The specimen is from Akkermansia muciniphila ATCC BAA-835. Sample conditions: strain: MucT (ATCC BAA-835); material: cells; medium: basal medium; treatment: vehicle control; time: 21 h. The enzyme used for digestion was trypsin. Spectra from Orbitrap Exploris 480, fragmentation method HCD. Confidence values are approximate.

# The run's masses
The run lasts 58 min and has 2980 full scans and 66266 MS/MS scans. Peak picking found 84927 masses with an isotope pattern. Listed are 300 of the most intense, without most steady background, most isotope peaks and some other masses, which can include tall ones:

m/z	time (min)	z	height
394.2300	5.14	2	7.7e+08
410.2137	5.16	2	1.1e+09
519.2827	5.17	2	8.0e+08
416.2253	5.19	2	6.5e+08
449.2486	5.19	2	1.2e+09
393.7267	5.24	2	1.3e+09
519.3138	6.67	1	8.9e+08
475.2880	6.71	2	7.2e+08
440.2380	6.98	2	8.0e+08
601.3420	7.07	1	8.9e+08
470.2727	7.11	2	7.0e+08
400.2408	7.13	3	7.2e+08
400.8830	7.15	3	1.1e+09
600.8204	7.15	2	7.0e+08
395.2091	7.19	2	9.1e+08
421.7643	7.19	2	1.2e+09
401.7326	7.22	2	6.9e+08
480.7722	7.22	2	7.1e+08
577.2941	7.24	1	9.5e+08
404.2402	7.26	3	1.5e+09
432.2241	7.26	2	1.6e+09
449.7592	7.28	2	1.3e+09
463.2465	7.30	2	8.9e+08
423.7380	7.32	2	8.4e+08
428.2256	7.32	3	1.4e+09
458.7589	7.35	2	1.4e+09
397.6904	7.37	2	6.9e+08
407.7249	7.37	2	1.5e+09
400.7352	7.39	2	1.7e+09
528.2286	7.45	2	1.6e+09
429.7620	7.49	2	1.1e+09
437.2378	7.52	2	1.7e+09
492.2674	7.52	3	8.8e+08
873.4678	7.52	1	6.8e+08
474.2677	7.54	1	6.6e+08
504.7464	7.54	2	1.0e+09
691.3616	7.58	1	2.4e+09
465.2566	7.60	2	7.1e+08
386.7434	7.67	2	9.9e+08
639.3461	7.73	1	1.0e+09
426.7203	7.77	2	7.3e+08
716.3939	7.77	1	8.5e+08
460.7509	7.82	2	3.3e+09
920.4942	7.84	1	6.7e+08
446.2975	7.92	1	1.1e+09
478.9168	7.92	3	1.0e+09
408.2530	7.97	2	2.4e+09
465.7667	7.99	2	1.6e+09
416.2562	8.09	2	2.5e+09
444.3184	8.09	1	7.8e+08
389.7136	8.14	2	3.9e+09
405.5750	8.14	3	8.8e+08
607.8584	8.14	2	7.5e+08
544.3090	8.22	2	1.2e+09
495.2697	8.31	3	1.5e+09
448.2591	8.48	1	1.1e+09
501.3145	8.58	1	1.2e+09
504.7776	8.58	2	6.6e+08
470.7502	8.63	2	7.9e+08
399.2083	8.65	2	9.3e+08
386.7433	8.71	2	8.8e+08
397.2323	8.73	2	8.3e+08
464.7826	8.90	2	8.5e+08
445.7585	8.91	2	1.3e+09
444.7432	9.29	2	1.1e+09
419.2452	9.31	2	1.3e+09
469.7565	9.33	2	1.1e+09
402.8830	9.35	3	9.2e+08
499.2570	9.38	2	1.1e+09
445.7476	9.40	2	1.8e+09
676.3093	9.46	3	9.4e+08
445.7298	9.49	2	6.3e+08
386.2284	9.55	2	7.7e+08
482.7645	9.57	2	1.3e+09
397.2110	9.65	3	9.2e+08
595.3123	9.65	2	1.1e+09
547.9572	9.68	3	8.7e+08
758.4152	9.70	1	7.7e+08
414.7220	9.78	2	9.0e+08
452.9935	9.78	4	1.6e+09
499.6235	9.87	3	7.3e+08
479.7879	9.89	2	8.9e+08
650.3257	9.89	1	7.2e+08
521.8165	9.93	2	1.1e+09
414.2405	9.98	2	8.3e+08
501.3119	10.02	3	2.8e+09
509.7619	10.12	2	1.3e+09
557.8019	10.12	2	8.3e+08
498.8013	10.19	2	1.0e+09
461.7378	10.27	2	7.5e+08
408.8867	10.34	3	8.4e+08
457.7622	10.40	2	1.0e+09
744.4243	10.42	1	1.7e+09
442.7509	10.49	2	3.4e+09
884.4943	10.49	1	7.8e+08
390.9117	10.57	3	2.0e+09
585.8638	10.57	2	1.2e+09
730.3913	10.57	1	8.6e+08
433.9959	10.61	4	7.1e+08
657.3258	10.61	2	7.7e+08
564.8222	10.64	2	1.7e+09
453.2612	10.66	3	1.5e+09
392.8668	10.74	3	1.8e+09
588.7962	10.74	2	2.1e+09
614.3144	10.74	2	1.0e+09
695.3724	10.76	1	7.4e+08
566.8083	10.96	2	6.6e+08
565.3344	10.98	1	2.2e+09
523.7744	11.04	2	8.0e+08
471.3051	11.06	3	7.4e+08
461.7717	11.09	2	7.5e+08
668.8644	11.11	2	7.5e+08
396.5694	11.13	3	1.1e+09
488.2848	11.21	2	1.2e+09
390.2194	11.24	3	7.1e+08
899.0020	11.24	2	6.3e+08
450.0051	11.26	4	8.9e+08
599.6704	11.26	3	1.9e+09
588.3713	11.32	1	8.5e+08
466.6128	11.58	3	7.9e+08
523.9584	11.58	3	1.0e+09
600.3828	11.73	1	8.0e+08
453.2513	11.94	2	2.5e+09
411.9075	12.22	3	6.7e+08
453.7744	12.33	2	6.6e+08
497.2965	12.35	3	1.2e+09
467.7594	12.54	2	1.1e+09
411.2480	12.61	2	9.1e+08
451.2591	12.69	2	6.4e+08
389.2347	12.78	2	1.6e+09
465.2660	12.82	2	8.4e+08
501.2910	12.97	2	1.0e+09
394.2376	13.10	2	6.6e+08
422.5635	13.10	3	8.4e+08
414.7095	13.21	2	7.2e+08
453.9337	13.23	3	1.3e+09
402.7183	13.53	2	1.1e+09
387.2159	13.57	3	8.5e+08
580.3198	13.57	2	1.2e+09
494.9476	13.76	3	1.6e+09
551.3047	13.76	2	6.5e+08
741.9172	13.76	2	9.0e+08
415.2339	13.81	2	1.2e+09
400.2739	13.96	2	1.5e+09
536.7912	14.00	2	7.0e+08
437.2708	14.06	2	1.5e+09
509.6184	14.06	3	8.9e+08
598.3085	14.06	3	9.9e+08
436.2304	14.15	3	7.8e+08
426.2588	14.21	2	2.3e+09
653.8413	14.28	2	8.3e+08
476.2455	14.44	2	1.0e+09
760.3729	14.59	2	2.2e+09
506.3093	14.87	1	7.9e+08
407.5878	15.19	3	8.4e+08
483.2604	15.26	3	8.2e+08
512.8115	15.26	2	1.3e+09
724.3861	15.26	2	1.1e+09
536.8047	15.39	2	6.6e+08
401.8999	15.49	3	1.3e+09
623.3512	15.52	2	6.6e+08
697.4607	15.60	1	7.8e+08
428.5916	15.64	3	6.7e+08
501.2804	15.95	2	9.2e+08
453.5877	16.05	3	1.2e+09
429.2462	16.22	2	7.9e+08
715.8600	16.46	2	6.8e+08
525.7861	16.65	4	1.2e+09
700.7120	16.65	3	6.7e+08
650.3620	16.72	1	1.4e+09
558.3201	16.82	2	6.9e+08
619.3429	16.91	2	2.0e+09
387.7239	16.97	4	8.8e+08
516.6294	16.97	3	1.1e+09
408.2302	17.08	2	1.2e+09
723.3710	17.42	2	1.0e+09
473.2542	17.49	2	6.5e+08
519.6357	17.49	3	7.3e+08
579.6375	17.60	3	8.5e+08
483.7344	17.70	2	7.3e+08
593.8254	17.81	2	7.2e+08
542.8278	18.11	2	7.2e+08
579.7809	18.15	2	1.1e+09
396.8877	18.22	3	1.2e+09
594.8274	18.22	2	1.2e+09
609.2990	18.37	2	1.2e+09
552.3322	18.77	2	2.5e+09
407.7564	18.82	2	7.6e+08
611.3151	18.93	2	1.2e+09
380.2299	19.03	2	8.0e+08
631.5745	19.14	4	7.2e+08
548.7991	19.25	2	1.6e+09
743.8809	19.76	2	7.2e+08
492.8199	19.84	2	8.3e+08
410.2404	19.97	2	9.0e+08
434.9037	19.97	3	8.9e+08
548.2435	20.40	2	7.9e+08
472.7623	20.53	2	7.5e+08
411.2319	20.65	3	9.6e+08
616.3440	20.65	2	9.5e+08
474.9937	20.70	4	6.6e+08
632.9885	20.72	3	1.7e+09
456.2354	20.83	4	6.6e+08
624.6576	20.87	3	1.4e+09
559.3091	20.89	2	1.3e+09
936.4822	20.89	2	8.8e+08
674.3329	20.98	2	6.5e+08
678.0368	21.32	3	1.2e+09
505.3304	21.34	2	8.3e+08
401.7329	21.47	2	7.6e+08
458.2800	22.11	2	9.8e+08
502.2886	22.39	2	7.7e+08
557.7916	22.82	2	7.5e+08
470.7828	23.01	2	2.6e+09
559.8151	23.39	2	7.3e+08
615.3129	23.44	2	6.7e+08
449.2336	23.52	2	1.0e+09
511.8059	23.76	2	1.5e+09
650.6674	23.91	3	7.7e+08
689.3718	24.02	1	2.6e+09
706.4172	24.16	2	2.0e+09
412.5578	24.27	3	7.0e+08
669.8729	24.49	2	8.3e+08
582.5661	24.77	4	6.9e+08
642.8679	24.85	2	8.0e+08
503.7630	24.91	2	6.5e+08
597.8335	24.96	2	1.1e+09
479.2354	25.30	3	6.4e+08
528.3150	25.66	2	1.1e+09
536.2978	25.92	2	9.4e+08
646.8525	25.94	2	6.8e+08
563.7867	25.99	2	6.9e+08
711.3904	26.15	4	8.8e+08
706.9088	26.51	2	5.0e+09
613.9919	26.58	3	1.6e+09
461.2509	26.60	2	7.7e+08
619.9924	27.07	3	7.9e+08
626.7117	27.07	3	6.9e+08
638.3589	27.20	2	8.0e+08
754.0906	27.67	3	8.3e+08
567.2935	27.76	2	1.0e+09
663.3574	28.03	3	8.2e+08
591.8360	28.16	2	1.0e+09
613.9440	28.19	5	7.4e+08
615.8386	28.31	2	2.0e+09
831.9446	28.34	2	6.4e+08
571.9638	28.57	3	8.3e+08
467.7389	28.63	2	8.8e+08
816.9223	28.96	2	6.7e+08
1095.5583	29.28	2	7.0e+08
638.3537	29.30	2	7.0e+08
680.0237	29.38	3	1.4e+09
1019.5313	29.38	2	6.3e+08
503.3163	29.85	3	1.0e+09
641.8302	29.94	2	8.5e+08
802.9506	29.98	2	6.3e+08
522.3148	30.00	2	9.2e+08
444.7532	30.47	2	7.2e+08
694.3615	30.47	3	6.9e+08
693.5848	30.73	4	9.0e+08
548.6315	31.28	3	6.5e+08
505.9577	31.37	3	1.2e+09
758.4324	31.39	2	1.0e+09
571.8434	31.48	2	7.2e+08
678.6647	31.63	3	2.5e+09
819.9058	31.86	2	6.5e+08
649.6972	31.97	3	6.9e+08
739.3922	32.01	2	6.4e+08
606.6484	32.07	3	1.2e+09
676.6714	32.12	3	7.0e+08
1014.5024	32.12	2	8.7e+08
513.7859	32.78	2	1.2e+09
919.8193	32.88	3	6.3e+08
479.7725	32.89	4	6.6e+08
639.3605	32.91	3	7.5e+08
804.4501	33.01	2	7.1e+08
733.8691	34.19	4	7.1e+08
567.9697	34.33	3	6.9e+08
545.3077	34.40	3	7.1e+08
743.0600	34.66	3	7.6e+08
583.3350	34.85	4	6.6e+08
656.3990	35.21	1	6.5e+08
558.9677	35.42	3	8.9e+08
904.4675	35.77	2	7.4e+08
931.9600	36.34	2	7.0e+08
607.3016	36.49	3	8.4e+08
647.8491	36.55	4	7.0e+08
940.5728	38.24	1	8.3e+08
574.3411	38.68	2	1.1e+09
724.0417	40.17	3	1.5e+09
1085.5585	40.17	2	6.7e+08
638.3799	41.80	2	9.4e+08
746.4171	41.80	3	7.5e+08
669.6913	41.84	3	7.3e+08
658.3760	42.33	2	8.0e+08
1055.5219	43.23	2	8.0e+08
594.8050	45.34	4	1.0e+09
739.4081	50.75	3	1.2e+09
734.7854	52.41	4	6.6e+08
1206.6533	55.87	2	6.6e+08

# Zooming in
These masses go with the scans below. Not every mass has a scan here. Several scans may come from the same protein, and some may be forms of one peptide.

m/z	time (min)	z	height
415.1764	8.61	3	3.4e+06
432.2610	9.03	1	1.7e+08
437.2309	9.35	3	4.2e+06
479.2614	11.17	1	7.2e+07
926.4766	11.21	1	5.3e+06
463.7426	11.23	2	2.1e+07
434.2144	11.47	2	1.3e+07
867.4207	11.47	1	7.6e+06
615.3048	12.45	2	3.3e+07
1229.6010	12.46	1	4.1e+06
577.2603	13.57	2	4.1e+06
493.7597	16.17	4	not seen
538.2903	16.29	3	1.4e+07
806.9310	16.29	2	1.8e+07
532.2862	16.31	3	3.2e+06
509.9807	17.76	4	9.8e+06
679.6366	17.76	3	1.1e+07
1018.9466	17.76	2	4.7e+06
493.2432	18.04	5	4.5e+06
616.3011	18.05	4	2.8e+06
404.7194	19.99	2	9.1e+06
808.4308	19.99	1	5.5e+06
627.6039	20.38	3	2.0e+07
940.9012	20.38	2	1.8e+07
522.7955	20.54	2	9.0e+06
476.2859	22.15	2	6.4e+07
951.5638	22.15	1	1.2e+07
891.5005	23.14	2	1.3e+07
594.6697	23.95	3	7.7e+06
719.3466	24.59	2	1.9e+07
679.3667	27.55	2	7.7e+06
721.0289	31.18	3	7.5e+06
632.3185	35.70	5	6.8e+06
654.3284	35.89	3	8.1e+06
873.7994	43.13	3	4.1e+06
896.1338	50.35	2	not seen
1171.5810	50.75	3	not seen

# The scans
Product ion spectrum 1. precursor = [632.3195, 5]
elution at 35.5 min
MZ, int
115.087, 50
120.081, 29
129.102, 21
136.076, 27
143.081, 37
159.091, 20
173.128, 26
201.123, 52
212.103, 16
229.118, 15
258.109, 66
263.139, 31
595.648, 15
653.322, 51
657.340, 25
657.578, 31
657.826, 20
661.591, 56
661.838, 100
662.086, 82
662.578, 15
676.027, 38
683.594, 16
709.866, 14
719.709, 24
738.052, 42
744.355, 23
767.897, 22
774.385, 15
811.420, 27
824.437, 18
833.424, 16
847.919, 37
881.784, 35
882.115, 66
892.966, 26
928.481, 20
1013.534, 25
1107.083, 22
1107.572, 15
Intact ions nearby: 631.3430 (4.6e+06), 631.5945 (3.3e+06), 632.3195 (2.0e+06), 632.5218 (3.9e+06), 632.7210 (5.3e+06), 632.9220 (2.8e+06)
Peak annotations: a2 at 115.087, Y immonium at 136.076, b2 at 143.081, W immonium at 159.091, b3 at 258.109, y15+++ at 595.648, y18+++ at 676.027, y19+++ at 738.052, y13++ at 767.897, y21+++ at 811.420, y14++ at 824.437, y7 at 833.424, y23+++ at 881.784, y23+++ 13C at 882.115, y15++ at 892.966, y16++ at 928.481, y18++ at 1013.534
Sequence: AADLGSPNGYWGLAHLYRLGPDGVEKNMR, 90%
Protein: Sel1 domain protein repeat-containing protein (Amuc_1404, B2UKV4)

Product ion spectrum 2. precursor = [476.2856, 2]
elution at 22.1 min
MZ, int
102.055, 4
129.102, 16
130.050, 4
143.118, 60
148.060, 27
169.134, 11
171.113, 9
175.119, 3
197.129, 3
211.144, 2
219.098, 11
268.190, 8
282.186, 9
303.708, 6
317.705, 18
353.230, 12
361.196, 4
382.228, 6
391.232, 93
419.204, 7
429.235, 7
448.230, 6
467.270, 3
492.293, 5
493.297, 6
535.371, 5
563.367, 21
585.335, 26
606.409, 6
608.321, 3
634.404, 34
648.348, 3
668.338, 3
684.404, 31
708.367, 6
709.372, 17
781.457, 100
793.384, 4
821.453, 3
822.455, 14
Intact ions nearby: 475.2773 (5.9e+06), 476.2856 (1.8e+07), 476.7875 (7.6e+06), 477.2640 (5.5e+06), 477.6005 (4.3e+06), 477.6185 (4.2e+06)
Peak annotations: E immonium at 102.055, y1-H2O at 130.050, a2 at 143.118, y1 at 148.060, int PV-CO at 169.134, b2 at 171.113, int PV at 197.129, int IP at 211.144, y2 at 219.098, int PVR at 353.230, y7-H2O++ at 382.228, y7++ at 391.232, y4 at 429.235, int PVRPL at 563.367, y5 at 585.335, int PVRPLA at 634.404, y6 at 684.404, y7 at 781.457
Sequence: GIPVRPLAE, 99%
Protein: Imidazole glycerol phosphate synthase subunit HisF (hisF, B2UQA2)

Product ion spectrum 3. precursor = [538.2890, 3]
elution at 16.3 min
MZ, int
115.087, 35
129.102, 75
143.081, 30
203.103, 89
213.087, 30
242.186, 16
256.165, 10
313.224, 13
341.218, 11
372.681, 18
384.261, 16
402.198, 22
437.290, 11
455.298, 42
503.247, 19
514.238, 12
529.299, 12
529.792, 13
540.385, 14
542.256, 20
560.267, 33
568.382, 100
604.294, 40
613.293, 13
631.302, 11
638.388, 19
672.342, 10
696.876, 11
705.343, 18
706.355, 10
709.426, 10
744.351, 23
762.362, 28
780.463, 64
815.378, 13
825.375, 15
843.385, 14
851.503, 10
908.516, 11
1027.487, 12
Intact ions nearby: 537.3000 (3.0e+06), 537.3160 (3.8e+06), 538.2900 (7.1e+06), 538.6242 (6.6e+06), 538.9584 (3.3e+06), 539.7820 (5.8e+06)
Peak annotations: a2 at 115.087, b2 at 143.081, y2 at 203.103, int PD at 213.087, int LK at 242.186, b3 at 256.165, int ALK at 313.224, y8-H2O++ at 372.681, b4 at 384.261, int TGKD at 402.198, b5-H2O at 437.290, b5 at 455.298, y11-H2O++ at 514.238, a6 at 540.385, b6 at 568.382, y6 at 604.294, b15-H2O++ at 696.876, y7 at 705.343, y8-H2O at 744.351, y8 at 762.362, b8 at 780.463, b9 at 851.503, b10 at 908.516
Sequence: AALKALPDAGTGKDTPS, 99%
Protein: Sel1 domain protein repeat-containing protein (Amuc_1404, B2UKV4)

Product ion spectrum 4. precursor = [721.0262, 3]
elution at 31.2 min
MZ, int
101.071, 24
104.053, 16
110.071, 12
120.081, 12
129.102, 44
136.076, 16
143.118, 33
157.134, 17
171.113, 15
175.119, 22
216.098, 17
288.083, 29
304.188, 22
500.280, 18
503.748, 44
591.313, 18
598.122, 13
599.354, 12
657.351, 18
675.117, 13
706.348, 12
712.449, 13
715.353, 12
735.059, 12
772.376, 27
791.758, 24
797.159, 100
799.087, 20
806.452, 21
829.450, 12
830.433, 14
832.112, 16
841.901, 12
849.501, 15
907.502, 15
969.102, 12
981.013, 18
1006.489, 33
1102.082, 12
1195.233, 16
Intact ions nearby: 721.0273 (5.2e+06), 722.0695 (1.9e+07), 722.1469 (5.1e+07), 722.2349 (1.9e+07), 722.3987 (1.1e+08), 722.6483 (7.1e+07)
Peak annotations: F immonium at 120.081, Y immonium at 136.076, y1 at 175.119, b2 at 216.098, y4++ at 304.188, prec-NH3+++ at 715.353, y14-NH3++ at 841.901
Sequence: TNFVSDRGAAWYADLYRR, 60%
Protein: Phosphoribosylformimino-5-aminoimidazole carboxamide ribotide isomerase (Amuc_1457, B2UL06), if the peptide is right

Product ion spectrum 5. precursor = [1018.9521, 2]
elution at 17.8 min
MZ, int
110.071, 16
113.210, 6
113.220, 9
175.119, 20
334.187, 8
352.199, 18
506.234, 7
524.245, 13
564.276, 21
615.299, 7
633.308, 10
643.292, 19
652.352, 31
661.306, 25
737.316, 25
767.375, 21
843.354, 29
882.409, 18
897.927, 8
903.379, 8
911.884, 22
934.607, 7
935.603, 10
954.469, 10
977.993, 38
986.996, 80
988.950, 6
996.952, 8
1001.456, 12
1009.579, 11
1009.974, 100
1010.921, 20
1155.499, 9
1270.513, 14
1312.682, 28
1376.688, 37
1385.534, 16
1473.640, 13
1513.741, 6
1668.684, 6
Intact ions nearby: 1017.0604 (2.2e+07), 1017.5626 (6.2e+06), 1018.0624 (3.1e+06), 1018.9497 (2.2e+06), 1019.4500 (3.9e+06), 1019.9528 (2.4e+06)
Peak annotations: H immonium at 110.071, y1 at 175.119, b3-H2O at 334.187, b3 at 352.199, b5 at 564.276, y5 at 652.352, y12++ at 737.316, y6 at 767.375, y14++ at 843.354, y7 at 882.409, y15-NH3++ at 903.379, y15++ at 911.884, b10 at 1155.499, b11 at 1270.513, b12 at 1385.534, y12 at 1473.640, y14-NH3 at 1668.684
Sequence: LTHPDAFEEDDDSYARR, 90%
Protein: Peptide deformylase (def, B2UMC6)

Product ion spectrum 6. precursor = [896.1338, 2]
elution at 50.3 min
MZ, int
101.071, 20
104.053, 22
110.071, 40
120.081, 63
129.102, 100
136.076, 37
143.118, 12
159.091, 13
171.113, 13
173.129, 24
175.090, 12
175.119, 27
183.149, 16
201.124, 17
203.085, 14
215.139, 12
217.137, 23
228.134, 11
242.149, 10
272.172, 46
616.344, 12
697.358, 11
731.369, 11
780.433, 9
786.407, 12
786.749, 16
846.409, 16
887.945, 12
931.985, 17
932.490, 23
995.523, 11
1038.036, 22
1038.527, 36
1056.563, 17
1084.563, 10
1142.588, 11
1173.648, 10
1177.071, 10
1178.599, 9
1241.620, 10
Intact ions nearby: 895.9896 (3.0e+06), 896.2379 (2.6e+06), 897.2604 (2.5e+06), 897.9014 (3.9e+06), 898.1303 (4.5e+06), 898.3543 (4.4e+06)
Peak annotations: -
Sequence: unassigned

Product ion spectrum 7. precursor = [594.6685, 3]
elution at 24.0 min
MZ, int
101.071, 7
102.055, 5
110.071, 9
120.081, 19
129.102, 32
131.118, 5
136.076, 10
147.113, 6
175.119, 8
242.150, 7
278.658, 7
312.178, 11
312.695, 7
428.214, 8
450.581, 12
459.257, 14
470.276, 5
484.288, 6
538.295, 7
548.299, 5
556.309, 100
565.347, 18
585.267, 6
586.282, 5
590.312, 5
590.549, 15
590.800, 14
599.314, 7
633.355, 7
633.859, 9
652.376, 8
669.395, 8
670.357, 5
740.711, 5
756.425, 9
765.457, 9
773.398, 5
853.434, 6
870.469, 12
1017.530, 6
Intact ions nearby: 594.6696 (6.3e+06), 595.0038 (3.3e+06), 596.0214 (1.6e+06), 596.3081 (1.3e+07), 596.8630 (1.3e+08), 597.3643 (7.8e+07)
Peak annotations: Q immonium at 101.071, F immonium at 120.081, y1-H2O at 129.102, y1 at 147.113, b2 at 242.150, y5++ at 278.658, y4 at 459.257, b4 at 484.288, y5-H2O at 538.295, b10-H2O++ at 548.299, y5 at 556.309, b6 at 652.376, y6 at 669.395, y7 at 756.425, b7 at 765.457, y8-NH3 at 853.434, y8 at 870.469, y9 at 1017.530
Sequence: IQKNPALFNSLPPSQK, 99%
Protein: Uncharacterized protein (CXT95_07790, A0A2N8ITX9)

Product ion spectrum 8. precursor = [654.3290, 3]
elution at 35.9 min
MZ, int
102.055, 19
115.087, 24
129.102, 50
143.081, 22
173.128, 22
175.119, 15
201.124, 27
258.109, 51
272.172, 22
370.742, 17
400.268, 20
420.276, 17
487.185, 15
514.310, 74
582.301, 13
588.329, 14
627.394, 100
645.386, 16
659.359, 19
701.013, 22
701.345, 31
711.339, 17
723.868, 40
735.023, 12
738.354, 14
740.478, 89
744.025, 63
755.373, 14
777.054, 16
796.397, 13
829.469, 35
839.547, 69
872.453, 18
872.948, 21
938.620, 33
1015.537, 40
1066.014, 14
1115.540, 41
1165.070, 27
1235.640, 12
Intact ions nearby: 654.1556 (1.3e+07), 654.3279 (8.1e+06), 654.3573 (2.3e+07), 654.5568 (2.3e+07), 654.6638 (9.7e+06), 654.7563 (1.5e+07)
Peak annotations: a2 at 115.087, b2 at 143.081, y1 at 175.119, b3 at 258.109, y4 at 588.329, y5 at 659.359, y12++ at 723.868, y7 at 829.469, y10 at 1235.640
Sequence: AADLGSPNGYWGLAHLYR, 99%
Protein: Sel1 domain protein repeat-containing protein (Amuc_1404, B2UKV4)
Probably mixed in: VTEKDFVKVDGRHMTPMEEVVVLLNKPR (5+, m/z 654.15): b2 at 201.124, y2 at 272.172, y3 at 400.268, y4 at 514.310, y5 at 627.394, y6 at 740.478, y7 at 839.547, y8 at 938.620

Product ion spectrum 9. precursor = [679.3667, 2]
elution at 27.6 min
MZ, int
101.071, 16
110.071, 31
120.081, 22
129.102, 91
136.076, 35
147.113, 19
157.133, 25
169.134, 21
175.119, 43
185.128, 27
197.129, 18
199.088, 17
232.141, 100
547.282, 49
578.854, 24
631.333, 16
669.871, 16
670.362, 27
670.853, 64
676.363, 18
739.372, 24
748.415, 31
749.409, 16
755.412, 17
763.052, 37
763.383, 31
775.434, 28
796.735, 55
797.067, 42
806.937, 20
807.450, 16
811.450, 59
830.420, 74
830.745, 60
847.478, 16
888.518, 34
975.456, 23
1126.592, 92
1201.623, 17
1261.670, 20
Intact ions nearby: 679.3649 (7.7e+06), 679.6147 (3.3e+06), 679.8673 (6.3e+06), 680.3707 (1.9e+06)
Peak annotations: y1 at 175.119, y2 at 232.141, y5 at 547.282, prec-H2O++ at 670.362, prec-NH3++ at 670.853, b7 at 811.450, y9 at 975.456, b10 at 1126.592, y11 at 1201.623
Sequence: RIIPCLDVTDGR, 90%
Protein: Imidazole glycerol phosphate synthase subunit HisF (hisF, B2UQA2)

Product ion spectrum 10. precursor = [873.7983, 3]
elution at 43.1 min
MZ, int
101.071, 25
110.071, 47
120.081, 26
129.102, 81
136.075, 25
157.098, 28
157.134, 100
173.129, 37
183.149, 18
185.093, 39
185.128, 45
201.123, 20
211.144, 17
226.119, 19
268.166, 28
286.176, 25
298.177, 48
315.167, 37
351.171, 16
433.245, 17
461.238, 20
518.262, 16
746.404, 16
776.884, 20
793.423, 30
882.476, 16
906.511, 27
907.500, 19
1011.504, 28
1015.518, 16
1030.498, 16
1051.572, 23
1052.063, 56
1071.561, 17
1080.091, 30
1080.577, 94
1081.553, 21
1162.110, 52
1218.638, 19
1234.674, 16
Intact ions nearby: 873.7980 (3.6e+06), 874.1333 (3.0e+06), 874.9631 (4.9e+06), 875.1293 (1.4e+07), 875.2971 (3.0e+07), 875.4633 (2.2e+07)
Peak annotations: Q immonium at 101.071, y1-H2O at 129.102, Y immonium at 136.075, a2 at 157.098, b2 at 185.093, int GPL at 268.166, b3 at 298.177, int LNS at 315.167, y3 at 351.171, a4 at 433.245, b4 at 461.238, b5 at 518.262, y13++ at 746.404, y7 at 793.423, y8 at 906.511, b10 at 1015.518, y19++ at 1051.572, y20-NH3++ at 1071.561, y20++ at 1080.091, y11 at 1234.674
Sequence: SPLYGPLETGLQESQLLNSLKTCK, 90%
Protein: Sel1 domain protein repeat-containing protein (Amuc_1404, B2UKV4)

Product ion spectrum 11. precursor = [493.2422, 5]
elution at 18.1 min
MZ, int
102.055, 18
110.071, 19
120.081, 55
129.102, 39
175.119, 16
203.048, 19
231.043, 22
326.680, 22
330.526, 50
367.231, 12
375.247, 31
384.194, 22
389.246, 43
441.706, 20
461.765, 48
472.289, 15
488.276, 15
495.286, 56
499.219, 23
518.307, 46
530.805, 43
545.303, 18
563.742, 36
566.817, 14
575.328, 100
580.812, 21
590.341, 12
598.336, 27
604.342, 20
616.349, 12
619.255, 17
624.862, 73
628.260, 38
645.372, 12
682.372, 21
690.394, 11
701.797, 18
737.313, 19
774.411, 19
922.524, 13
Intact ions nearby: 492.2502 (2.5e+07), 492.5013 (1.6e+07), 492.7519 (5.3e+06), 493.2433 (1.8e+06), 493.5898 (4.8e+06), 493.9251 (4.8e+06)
Peak annotations: E immonium at 102.055, H immonium at 110.071, F immonium at 120.081, y1 at 175.119, y5++ at 326.680, b8+++ at 330.526, y6++ at 384.194, b6++ at 389.246, y7++ at 441.706, b8++ at 495.286, y8++ at 499.219, b9++ at 530.805, y9++ at 563.742, b10++ at 604.342, y10-H2O++ at 619.255, y10++ at 628.260, y11++ at 701.797, y12++ at 737.313
Sequence: RLRLTHPDAFEEDDDSYARR, 99%
Protein: Peptide deformylase (def, B2UMC6)

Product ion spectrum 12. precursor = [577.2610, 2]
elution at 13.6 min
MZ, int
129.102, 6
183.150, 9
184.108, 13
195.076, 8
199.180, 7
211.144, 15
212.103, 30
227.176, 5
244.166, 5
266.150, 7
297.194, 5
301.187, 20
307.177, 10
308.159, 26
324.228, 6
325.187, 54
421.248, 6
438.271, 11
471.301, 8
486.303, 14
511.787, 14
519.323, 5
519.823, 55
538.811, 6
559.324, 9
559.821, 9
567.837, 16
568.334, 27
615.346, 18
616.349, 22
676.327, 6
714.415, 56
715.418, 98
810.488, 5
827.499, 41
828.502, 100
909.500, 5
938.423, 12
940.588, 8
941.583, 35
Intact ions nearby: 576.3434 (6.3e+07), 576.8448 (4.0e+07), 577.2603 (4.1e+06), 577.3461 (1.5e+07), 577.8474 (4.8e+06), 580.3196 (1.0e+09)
Peak annotations: y6 at 676.327, y8 at 938.423
Sequence: SQDFTEAEAR, 60%
Protein: Sel1 domain protein repeat-containing protein (Amuc_1404, B2UKV4), if the peptide is right
Probably mixed in: NPLIVEGKGPK (2+, m/z 576.34): b2 at 212.103, y2 at 244.166, y3 at 301.187, b3 at 325.187, b4 at 438.271, y5 at 486.303, y6 at 615.346, y7 at 714.415, y8 at 827.499, y9 at 940.588

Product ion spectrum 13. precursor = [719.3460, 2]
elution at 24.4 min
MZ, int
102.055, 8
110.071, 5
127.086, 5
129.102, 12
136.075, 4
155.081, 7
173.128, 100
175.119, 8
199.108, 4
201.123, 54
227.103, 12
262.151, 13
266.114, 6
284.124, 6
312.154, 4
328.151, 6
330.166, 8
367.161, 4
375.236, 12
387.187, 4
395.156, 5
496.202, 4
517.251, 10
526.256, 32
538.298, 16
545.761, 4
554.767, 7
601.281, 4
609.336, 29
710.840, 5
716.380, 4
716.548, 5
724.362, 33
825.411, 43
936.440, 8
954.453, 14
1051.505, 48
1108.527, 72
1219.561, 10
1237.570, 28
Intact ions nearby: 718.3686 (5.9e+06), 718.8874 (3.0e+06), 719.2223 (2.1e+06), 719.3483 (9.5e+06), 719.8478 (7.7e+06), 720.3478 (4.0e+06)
Peak annotations: E immonium at 102.055, int GP-CO at 127.086, Y immonium at 136.075, int GP at 155.081, a2 at 173.128, y1 at 175.119, int PE-CO at 199.108, b2 at 201.123, int PE at 227.103, y2 at 262.151, int EGP-H2O at 266.114, int EGP at 284.124, b3-H2O at 312.154, int PET at 328.151, b3 at 330.166, y3 at 375.236, b4 at 387.187, y9-H2O++ at 517.251, y9++ at 526.256, y4 at 538.298, y10-H2O++ at 545.761, y10++ at 554.767, y5 at 609.336, prec-NH3++ at 710.840, y6 at 724.362, y7 at 825.411, y8-H2O at 936.440, y8 at 954.453, y9 at 1051.505, y10 at 1108.527, y11-H2O at 1219.561, y11 at 1237.570
Sequence: SLEGPETDAYLSR, 99%
Protein: Sel1 domain protein repeat-containing protein (Amuc_1404, B2UKV4)

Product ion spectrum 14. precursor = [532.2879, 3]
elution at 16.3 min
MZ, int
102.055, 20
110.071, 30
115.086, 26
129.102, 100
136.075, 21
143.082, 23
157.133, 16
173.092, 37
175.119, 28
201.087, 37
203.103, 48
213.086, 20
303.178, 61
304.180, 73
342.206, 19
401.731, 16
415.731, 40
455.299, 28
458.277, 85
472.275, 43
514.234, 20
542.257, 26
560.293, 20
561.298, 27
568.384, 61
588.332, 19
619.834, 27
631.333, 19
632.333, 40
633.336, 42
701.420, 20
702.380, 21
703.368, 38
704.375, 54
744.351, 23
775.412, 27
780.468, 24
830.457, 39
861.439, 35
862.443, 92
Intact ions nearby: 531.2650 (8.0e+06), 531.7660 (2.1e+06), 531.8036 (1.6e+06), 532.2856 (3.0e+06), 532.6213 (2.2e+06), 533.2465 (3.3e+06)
Peak annotations: a2 at 115.086, b2 at 143.082, y2 at 203.103, b5 at 455.299, y11++ at 514.234, b6 at 568.384, y8 at 744.351, b8 at 780.468
Sequence: AALKALPDAGTGKDT(-18.01)PS, 15%; alternatively AALKALPDAGT(-18.01)GKDTPS, 15%; alternatively AALKALPDAGTGKD(-18.01)TPS, 5%
The peaks do not settle the modification site.
Protein: Sel1 domain protein repeat-containing protein (Amuc_1404, B2UKV4), if the peptide is right

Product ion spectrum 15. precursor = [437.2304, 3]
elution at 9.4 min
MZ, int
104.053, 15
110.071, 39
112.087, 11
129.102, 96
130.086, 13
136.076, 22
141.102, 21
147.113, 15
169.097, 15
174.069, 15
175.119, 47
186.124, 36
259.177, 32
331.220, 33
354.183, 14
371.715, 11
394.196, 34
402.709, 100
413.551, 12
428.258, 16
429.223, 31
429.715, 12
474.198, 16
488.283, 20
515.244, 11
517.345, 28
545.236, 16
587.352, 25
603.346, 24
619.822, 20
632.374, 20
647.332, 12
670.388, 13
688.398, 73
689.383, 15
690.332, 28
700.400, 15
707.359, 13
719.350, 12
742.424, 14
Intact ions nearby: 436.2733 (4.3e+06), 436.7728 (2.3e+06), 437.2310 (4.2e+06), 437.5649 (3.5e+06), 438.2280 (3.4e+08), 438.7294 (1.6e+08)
Peak annotations: R-NH3 immonium at 112.087, y1-H2O at 129.102, y1-NH3 at 130.086, Y immonium at 136.076, y1 at 147.113, y4++ at 259.177, y10+++ at 413.551, b5 at 515.244, y4 at 517.345, y10++ at 619.822, y5 at 632.374
Sequence: AGKEEYDTRLK, 99%
Protein: Sel1 domain protein repeat-containing protein (Amuc_1404, B2UKV4)

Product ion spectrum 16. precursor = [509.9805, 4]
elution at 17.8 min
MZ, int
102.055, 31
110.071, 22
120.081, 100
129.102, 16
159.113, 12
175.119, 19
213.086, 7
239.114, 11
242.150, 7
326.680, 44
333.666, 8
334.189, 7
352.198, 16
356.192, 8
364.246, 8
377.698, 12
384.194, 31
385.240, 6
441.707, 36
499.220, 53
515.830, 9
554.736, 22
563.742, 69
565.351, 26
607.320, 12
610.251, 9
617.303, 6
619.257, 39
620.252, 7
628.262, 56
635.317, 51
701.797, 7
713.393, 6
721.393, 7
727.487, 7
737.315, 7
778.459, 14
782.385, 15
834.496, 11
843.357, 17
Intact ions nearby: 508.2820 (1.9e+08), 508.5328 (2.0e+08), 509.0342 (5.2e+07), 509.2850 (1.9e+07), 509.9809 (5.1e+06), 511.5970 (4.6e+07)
Same neutral mass as scan 5, in a different charge state and at about the same time. Recurring here: scan 5's b3, y1, y12++ and y14++.
Peak annotations: E immonium at 102.055, H immonium at 110.071, F immonium at 120.081, y1 at 175.119, int PD at 213.086, int TH at 239.114, y5++ at 326.680, b3-H2O at 334.189, b3 at 352.198, y6++ at 384.194, y7++ at 441.707, y8++ at 499.220, y9-H2O++ at 554.736, y9++ at 563.742, a6 at 607.320, b6-H2O at 617.303, y10-H2O++ at 619.257, y10++ at 628.262, b6 at 635.317, y11++ at 701.797, y12++ at 737.315, b7 at 782.385, y14++ at 843.357
Sequence: LTHPDAFEEDDDSYARR, 99%
Protein: Peptide deformylase (def, B2UMC6)

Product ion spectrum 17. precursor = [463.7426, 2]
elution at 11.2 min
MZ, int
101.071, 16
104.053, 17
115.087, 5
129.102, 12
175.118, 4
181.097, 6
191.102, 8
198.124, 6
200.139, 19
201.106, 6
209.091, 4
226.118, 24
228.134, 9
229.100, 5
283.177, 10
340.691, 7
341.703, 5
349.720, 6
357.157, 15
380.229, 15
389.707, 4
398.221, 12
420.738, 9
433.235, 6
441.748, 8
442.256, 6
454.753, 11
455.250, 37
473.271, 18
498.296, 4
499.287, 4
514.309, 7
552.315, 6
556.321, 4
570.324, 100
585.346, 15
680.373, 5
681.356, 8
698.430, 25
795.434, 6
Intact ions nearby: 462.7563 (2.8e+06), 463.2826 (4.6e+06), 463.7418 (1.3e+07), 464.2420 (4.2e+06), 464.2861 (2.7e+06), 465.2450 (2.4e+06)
Peak annotations: Q immonium at 101.071, M immonium at 104.053, y2 at 191.102, int PQ-CO at 198.124, a2 at 201.106, int PQ at 226.118, y5-H2O++ at 228.134, b2 at 229.100, int PGK at 283.177, y7-H2O++ at 340.691, b3 at 357.157, int PPGK at 380.229, y8-NH3++ at 389.707, y8++ at 398.221, y5 at 473.271, y6-H2O at 552.315, y6 at 570.324, y7-H2O at 680.373, y7-NH3 at 681.356, y8 at 795.434
Sequence: MPQPPGKTA, 99%
Protein: Peptide deformylase (def, B2UMC6)

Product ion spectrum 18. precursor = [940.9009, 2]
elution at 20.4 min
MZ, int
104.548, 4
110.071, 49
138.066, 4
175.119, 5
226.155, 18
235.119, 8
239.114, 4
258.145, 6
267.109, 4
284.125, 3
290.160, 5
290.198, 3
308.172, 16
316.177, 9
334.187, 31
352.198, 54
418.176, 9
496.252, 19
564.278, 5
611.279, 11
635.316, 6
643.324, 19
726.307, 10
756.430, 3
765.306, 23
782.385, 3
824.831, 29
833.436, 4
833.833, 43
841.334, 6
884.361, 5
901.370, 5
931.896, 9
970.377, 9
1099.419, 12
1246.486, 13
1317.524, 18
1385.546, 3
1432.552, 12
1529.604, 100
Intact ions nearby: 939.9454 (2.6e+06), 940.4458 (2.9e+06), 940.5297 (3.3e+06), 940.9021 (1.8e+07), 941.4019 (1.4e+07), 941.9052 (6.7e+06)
Against scan 5, this peptide measures about 156.10 Da lighter. Recurring here: that scan's b3, b5, b12 and y1. Shifted by that mass, divided by the ion's charge: scan 5's y5 to 496.252 (y4 here), y6 to 611.279 (y5 here), y7 to 726.307 (y6 here), y12 to 1317.524 (y11 here), y14++ to 765.306 (y13++ here).
Peak annotations: H immonium at 110.071, y1 at 175.119, int HP at 235.119, int TH at 239.114, int PDA at 284.125, b3-H2O at 334.187, b3 at 352.198, y4 at 496.252, b5 at 564.278, y5 at 611.279, b6 at 635.316, y6 at 726.307, y13++ at 765.306, b7 at 782.385, y14-H2O++ at 824.831, y14++ at 833.833, y7 at 841.334, y15++ at 884.361, prec-H2O++ at 931.896, y8 at 970.377, y9 at 1099.419, y10 at 1246.486, y11 at 1317.524, b12 at 1385.546, y12 at 1432.552, y13 at 1529.604
Sequence: LTHPDAFEEDDDSYAR, 99%
Protein: Peptide deformylase (def, B2UMC6)

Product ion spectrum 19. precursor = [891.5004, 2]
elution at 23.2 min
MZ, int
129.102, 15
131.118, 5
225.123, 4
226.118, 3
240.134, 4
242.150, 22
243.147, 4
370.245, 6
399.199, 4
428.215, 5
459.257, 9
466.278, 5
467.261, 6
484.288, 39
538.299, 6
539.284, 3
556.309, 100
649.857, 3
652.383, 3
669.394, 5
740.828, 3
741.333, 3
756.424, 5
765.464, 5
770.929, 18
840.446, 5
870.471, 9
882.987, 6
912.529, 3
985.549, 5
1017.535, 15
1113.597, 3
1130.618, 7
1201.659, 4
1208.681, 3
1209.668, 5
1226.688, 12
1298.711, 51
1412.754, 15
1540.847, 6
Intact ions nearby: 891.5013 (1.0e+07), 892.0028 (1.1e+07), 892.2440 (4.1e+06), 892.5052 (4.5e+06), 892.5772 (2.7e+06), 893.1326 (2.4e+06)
Same neutral mass as scan 7, at another charge. The peaks in common include that scan's b6, b7, y4, y5, y6, y7, y8 and y9.
Peak annotations: y1-H2O at 129.102, b2-NH3 at 225.123, b2 at 242.150, int KN at 243.147, b3 at 370.245, y4 at 459.257, b4-H2O at 466.278, b4-NH3 at 467.261, b4 at 484.288, y5-H2O at 538.299, y5-NH3 at 539.284, y5 at 556.309, y12++ at 649.857, b6 at 652.383, y6 at 669.394, y7 at 756.424, b7 at 765.464, y14++ at 770.929, y8 at 870.471, prec-NH3++ at 882.987, b8 at 912.529, y9 at 1017.535, b10 at 1113.597, y10 at 1130.618, y11 at 1201.659, b11-H2O at 1208.681, b11-NH3 at 1209.668, b11 at 1226.688, y12 at 1298.711, y13 at 1412.754, y14 at 1540.847
Sequence: IQKNPALFNSLPPSQK, 99%
Protein: Uncharacterized protein (CXT95_07790, A0A2N8ITX9)

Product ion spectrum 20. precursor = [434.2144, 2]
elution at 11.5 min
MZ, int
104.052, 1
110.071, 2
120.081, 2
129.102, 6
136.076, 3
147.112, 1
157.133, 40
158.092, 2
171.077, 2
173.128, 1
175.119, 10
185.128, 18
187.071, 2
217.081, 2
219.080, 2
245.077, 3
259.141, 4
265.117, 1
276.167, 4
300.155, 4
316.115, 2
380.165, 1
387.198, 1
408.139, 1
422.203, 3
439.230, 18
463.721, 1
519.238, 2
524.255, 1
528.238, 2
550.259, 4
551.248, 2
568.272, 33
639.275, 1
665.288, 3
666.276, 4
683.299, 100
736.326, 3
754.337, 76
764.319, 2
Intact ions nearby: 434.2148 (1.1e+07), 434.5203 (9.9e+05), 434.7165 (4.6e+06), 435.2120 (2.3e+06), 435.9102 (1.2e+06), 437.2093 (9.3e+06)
Peak annotations: Y immonium at 136.076, a2 at 157.133, y1-NH3 at 158.092, y1 at 175.119, b2 at 185.128, int AD at 187.071, int DE-CO at 217.081, int DE at 245.077, y2-NH3 at 259.141, int YT at 265.117, y2 at 276.167, b3 at 300.155, int ADE at 316.115, int DEY at 408.139, y3-NH3 at 422.203, y3 at 439.230, y4-H2O at 550.259, y4-NH3 at 551.248, y4 at 568.272, y5-H2O at 665.288, y5-NH3 at 666.276, y5 at 683.299, y6-H2O at 736.326, y6 at 754.337
Sequence: LADEYTR, 99%
Protein: Sel1 domain protein repeat-containing protein (Amuc_1404, B2UKV4)

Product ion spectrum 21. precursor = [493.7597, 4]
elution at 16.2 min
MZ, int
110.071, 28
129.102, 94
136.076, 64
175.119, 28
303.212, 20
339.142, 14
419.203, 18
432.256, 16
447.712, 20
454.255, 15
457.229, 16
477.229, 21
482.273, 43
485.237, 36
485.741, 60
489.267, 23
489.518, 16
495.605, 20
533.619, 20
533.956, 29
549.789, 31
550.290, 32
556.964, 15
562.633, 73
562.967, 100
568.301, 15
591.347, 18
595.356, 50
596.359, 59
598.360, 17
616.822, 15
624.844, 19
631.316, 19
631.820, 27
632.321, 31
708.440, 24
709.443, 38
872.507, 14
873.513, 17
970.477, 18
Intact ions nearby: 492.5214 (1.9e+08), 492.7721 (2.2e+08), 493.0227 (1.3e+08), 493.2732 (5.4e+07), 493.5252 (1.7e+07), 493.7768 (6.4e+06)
Peak annotations: H immonium at 110.071, y1 at 175.119, int SGGH at 339.142, y8++ at 419.203, y9++ at 447.712, y4 at 454.255, y14+++ at 495.605, y16+++ at 533.619, y16+++ 13C at 533.956, y17+++ at 562.633, y17+++ 13C at 562.967, y11++ at 568.301, y12++ at 624.844
Sequence: DGLSGGHVIKLGPGNDHAAR selected as M+1, 90%
Protein: Phosphoribosylformimino-5-aminoimidazole carboxamide ribotide isomerase (Amuc_1457, B2UL06)

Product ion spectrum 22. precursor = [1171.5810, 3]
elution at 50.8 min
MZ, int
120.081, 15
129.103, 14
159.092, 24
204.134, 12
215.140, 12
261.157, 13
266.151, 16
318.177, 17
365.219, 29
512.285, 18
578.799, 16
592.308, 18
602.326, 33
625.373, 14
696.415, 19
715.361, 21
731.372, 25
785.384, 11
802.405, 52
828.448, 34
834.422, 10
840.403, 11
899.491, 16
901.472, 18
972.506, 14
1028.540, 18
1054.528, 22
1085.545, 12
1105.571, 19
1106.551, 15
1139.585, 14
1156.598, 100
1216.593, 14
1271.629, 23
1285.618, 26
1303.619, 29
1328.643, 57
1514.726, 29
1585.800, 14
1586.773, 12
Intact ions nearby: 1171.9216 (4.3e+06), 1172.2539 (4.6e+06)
Peak annotations: F immonium at 120.081, y1-H2O at 129.103, W immonium at 159.092, y2 at 204.134, b2 at 215.140, int PPA at 266.151, y3 at 318.177, int PPAV at 365.219, int PPAVF at 512.285, y12++ at 578.799, y6 at 602.326, int PPAVFL at 625.373, b7 at 715.361, y7 at 731.372, y8-NH3 at 785.384, y8 at 802.405, b8 at 828.448, b9 at 899.491, y9 at 901.472, y10 at 972.506, b10 at 1028.540, b11 at 1085.545, y22++ at 1105.571, y12-NH3 at 1139.585, y12 at 1156.598, b12 at 1216.593, y13 at 1271.629, b13-H2O at 1285.618, b13 at 1303.619, y14 at 1328.643, y15 at 1514.726
Sequence: TLVESGQIAEGMSPPAVFLAWGDPSAVAEGNLNGK, 99%
Protein: Uncharacterized protein (CXT95_07790, A0A2N8ITX9)

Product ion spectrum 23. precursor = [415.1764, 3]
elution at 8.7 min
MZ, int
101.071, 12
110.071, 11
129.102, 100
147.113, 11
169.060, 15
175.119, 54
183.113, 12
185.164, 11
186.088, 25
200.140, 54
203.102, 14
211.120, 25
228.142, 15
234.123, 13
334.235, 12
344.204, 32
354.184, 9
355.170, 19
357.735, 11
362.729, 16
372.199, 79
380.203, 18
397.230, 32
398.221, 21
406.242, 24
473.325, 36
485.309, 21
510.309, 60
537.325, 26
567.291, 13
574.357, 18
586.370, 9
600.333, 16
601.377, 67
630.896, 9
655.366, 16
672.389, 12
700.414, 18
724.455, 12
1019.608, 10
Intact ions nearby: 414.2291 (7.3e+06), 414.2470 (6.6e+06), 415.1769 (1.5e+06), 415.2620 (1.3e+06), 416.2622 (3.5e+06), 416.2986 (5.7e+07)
Peak annotations: -
Sequence: no reliable match

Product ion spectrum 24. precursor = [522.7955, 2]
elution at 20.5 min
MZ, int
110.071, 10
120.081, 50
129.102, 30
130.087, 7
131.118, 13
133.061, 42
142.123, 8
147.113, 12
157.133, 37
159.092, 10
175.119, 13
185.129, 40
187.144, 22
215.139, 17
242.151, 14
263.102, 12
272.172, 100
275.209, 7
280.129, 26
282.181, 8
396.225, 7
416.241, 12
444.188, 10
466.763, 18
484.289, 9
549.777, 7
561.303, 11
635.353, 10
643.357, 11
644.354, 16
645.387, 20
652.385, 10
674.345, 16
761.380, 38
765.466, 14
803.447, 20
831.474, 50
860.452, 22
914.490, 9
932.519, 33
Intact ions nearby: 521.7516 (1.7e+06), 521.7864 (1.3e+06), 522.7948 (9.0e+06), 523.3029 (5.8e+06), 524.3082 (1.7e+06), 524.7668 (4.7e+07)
Compared with scan 7, the neutral mass is about 737.41 Da lighter. Shared peaks include scan 7's b2, b4, b6 and b7. Moved by the same mass: scan 7's y8 to 133.061 (y1 here), y9 to 280.129 (y2 here).
Peak annotations: F immonium at 120.081, y1 at 133.061, b2 at 242.151, y2-NH3 at 263.102, y2 at 280.129, int PAL at 282.181, int NPAL at 396.225, b4 at 484.289, y5 at 561.303, b6-NH3 at 635.353, b6 at 652.385, b7 at 765.466, y7 at 803.447
Sequence: IQKNPALFN, 99%
Protein: Uncharacterized protein (CXT95_07790, A0A2N8ITX9)

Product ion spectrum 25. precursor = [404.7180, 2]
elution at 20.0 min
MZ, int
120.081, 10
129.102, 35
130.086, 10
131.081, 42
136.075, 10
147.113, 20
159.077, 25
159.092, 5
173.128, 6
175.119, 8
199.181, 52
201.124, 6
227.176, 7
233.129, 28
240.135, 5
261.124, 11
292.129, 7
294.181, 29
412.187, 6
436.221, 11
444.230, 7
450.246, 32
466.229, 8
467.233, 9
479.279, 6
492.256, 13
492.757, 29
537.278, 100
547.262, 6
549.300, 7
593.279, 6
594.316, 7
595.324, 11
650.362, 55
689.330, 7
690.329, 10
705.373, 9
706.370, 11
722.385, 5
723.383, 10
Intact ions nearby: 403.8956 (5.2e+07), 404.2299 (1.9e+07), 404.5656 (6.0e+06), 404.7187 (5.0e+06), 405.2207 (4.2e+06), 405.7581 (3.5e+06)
Peak annotations: F immonium at 120.081, a2 at 131.081, b2 at 159.077, int LS-CO at 173.128, y1 at 175.119, int LS at 201.124, int SGF at 292.129, y4 at 450.246, y5 at 537.278, y6 at 650.362
Sequence: SALSGFAR, 85%
Protein: Sel1 domain protein repeat-containing protein (Amuc_1404, B2UKV4)

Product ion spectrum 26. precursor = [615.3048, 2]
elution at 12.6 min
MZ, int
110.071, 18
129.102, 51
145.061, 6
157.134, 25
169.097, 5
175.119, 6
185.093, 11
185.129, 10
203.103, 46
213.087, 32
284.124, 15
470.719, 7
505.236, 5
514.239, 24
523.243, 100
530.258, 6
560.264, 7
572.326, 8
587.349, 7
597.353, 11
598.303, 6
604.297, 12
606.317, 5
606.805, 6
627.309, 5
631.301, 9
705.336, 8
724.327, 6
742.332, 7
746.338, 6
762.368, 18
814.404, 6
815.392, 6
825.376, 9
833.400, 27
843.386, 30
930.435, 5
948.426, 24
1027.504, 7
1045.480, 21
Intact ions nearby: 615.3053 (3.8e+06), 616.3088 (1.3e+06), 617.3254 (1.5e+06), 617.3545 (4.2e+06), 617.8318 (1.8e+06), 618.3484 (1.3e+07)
Relative to scan 3, the neutral mass is about 383.25 Da lighter. Shared peaks include that scan's y2, y6, y7 and y8. Shifted by that mass: scan 3's b6 to 185.129 (b2 here).
Peak annotations: a2 at 157.134, y2-H2O at 185.093, b2 at 185.129, y2 at 203.103, int PD at 213.087, int PDA at 284.124, y11-H2O++ at 514.239, y11++ at 523.243, y6 at 604.297, y7 at 705.336, y8 at 762.368, y9-H2O at 815.392, y9 at 833.400, y10 at 948.426, b11 at 1027.504, y11 at 1045.480
Sequence: ALPDAGTGKDTPS, 99%
Protein: Sel1 domain protein repeat-containing protein (Amuc_1404, B2UKV4)

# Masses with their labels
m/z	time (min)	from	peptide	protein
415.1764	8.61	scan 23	unassigned	-
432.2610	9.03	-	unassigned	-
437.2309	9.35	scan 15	AGKEEYDTRLK	Sel1 domain protein repeat-containing protein (B2UKV4)
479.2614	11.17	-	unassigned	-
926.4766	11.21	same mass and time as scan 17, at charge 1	MPQPPGKTA	def
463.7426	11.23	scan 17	MPQPPGKTA	def
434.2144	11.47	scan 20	LADEYTR	Sel1 domain protein repeat-containing protein (B2UKV4)
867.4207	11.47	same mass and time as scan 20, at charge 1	LADEYTR	Sel1 domain protein repeat-containing protein (B2UKV4)
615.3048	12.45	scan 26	ALPDAGTGKDTPS	Sel1 domain protein repeat-containing protein (B2UKV4)
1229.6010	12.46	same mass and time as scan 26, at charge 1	ALPDAGTGKDTPS	Sel1 domain protein repeat-containing protein (B2UKV4)
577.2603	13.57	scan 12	SQDFTEAEAR (uncertain)	Sel1 domain protein repeat-containing protein (B2UKV4), if the peptide is right
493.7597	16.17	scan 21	DGLSGGHVIKLGPGNDHAAR selected as M+1	Phosphoribosylformimino-5-aminoimidazole carboxamide ribotide isomerase (B2UL06)
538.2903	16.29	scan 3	AALKALPDAGTGKDTPS	Sel1 domain protein repeat-containing protein (B2UKV4)
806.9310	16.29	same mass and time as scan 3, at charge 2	AALKALPDAGTGKDTPS	Sel1 domain protein repeat-containing protein (B2UKV4)
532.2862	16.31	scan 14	AALKALPDAGTGKDT(-18.01)PS (only a guess)	Sel1 domain protein repeat-containing protein (B2UKV4), if the peptide is right
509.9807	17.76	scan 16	LTHPDAFEEDDDSYARR	def
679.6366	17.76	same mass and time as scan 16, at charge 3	LTHPDAFEEDDDSYARR	def
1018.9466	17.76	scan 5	LTHPDAFEEDDDSYARR	def
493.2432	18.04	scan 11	RLRLTHPDAFEEDDDSYARR	def
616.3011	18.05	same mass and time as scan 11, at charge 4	RLRLTHPDAFEEDDDSYARR	def
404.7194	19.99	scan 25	SALSGFAR	Sel1 domain protein repeat-containing protein (B2UKV4)
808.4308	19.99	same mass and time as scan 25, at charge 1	SALSGFAR	Sel1 domain protein repeat-containing protein (B2UKV4)
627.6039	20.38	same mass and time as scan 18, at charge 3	LTHPDAFEEDDDSYAR	def
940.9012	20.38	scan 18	LTHPDAFEEDDDSYAR	def
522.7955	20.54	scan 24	IQKNPALFN	Uncharacterized protein (A0A2N8ITX9)
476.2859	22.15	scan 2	GIPVRPLAE	hisF
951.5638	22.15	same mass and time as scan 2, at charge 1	GIPVRPLAE	hisF
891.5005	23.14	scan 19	IQKNPALFNSLPPSQK	Uncharacterized protein (A0A2N8ITX9)
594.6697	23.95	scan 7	IQKNPALFNSLPPSQK	Uncharacterized protein (A0A2N8ITX9)
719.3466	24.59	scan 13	SLEGPETDAYLSR	Sel1 domain protein repeat-containing protein (B2UKV4)
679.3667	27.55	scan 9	RIIPCLDVTDGR	hisF
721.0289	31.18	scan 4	TNFVSDRGAAWYADLYRR (uncertain)	Phosphoribosylformimino-5-aminoimidazole carboxamide ribotide isomerase (B2UL06), if the peptide is right
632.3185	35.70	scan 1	AADLGSPNGYWGLAHLYRLGPDGVEKNMR	Sel1 domain protein repeat-containing protein (B2UKV4)
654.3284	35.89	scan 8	AADLGSPNGYWGLAHLYR	Sel1 domain protein repeat-containing protein (B2UKV4)
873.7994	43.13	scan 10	SPLYGPLETGLQESQLLNSLKTCK	Sel1 domain protein repeat-containing protein (B2UKV4)
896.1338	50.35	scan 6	unassigned	-
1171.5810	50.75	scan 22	TLVESGQIAEGMSPPAVFLAWGDPSAVAEGNLNGK	Uncharacterized protein (A0A2N8ITX9)

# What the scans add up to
- Scans 1, 3, 8, 10, 13, 15, 20, 25 and 26: 9 peptides of Sel1 domain protein repeat-containing protein (Amuc_1404, B2UKV4). These scans cover residues 22-58, 99-109, 234-269, 271-278 and 357-373 of its 373 residues. Scans 12 and 14 may belong here too.
- Scans 2 and 9: 2 peptides of Imidazole glycerol phosphate synthase subunit HisF (hisF, B2UQA2). These scans cover residues 5-16 and 247-255 of its 255 residues.
- Scans 5, 11, 16, 17 and 18: 4 peptides of Peptide deformylase (def, B2UMC6). These scans cover residues 185-204 and 218-226 of its 226 residues.
- Scans 7, 19, 22 and 24: 3 peptides of Uncharacterized protein (CXT95_07790, A0A2N8ITX9). These scans cover residues 30-80 of its 150 residues.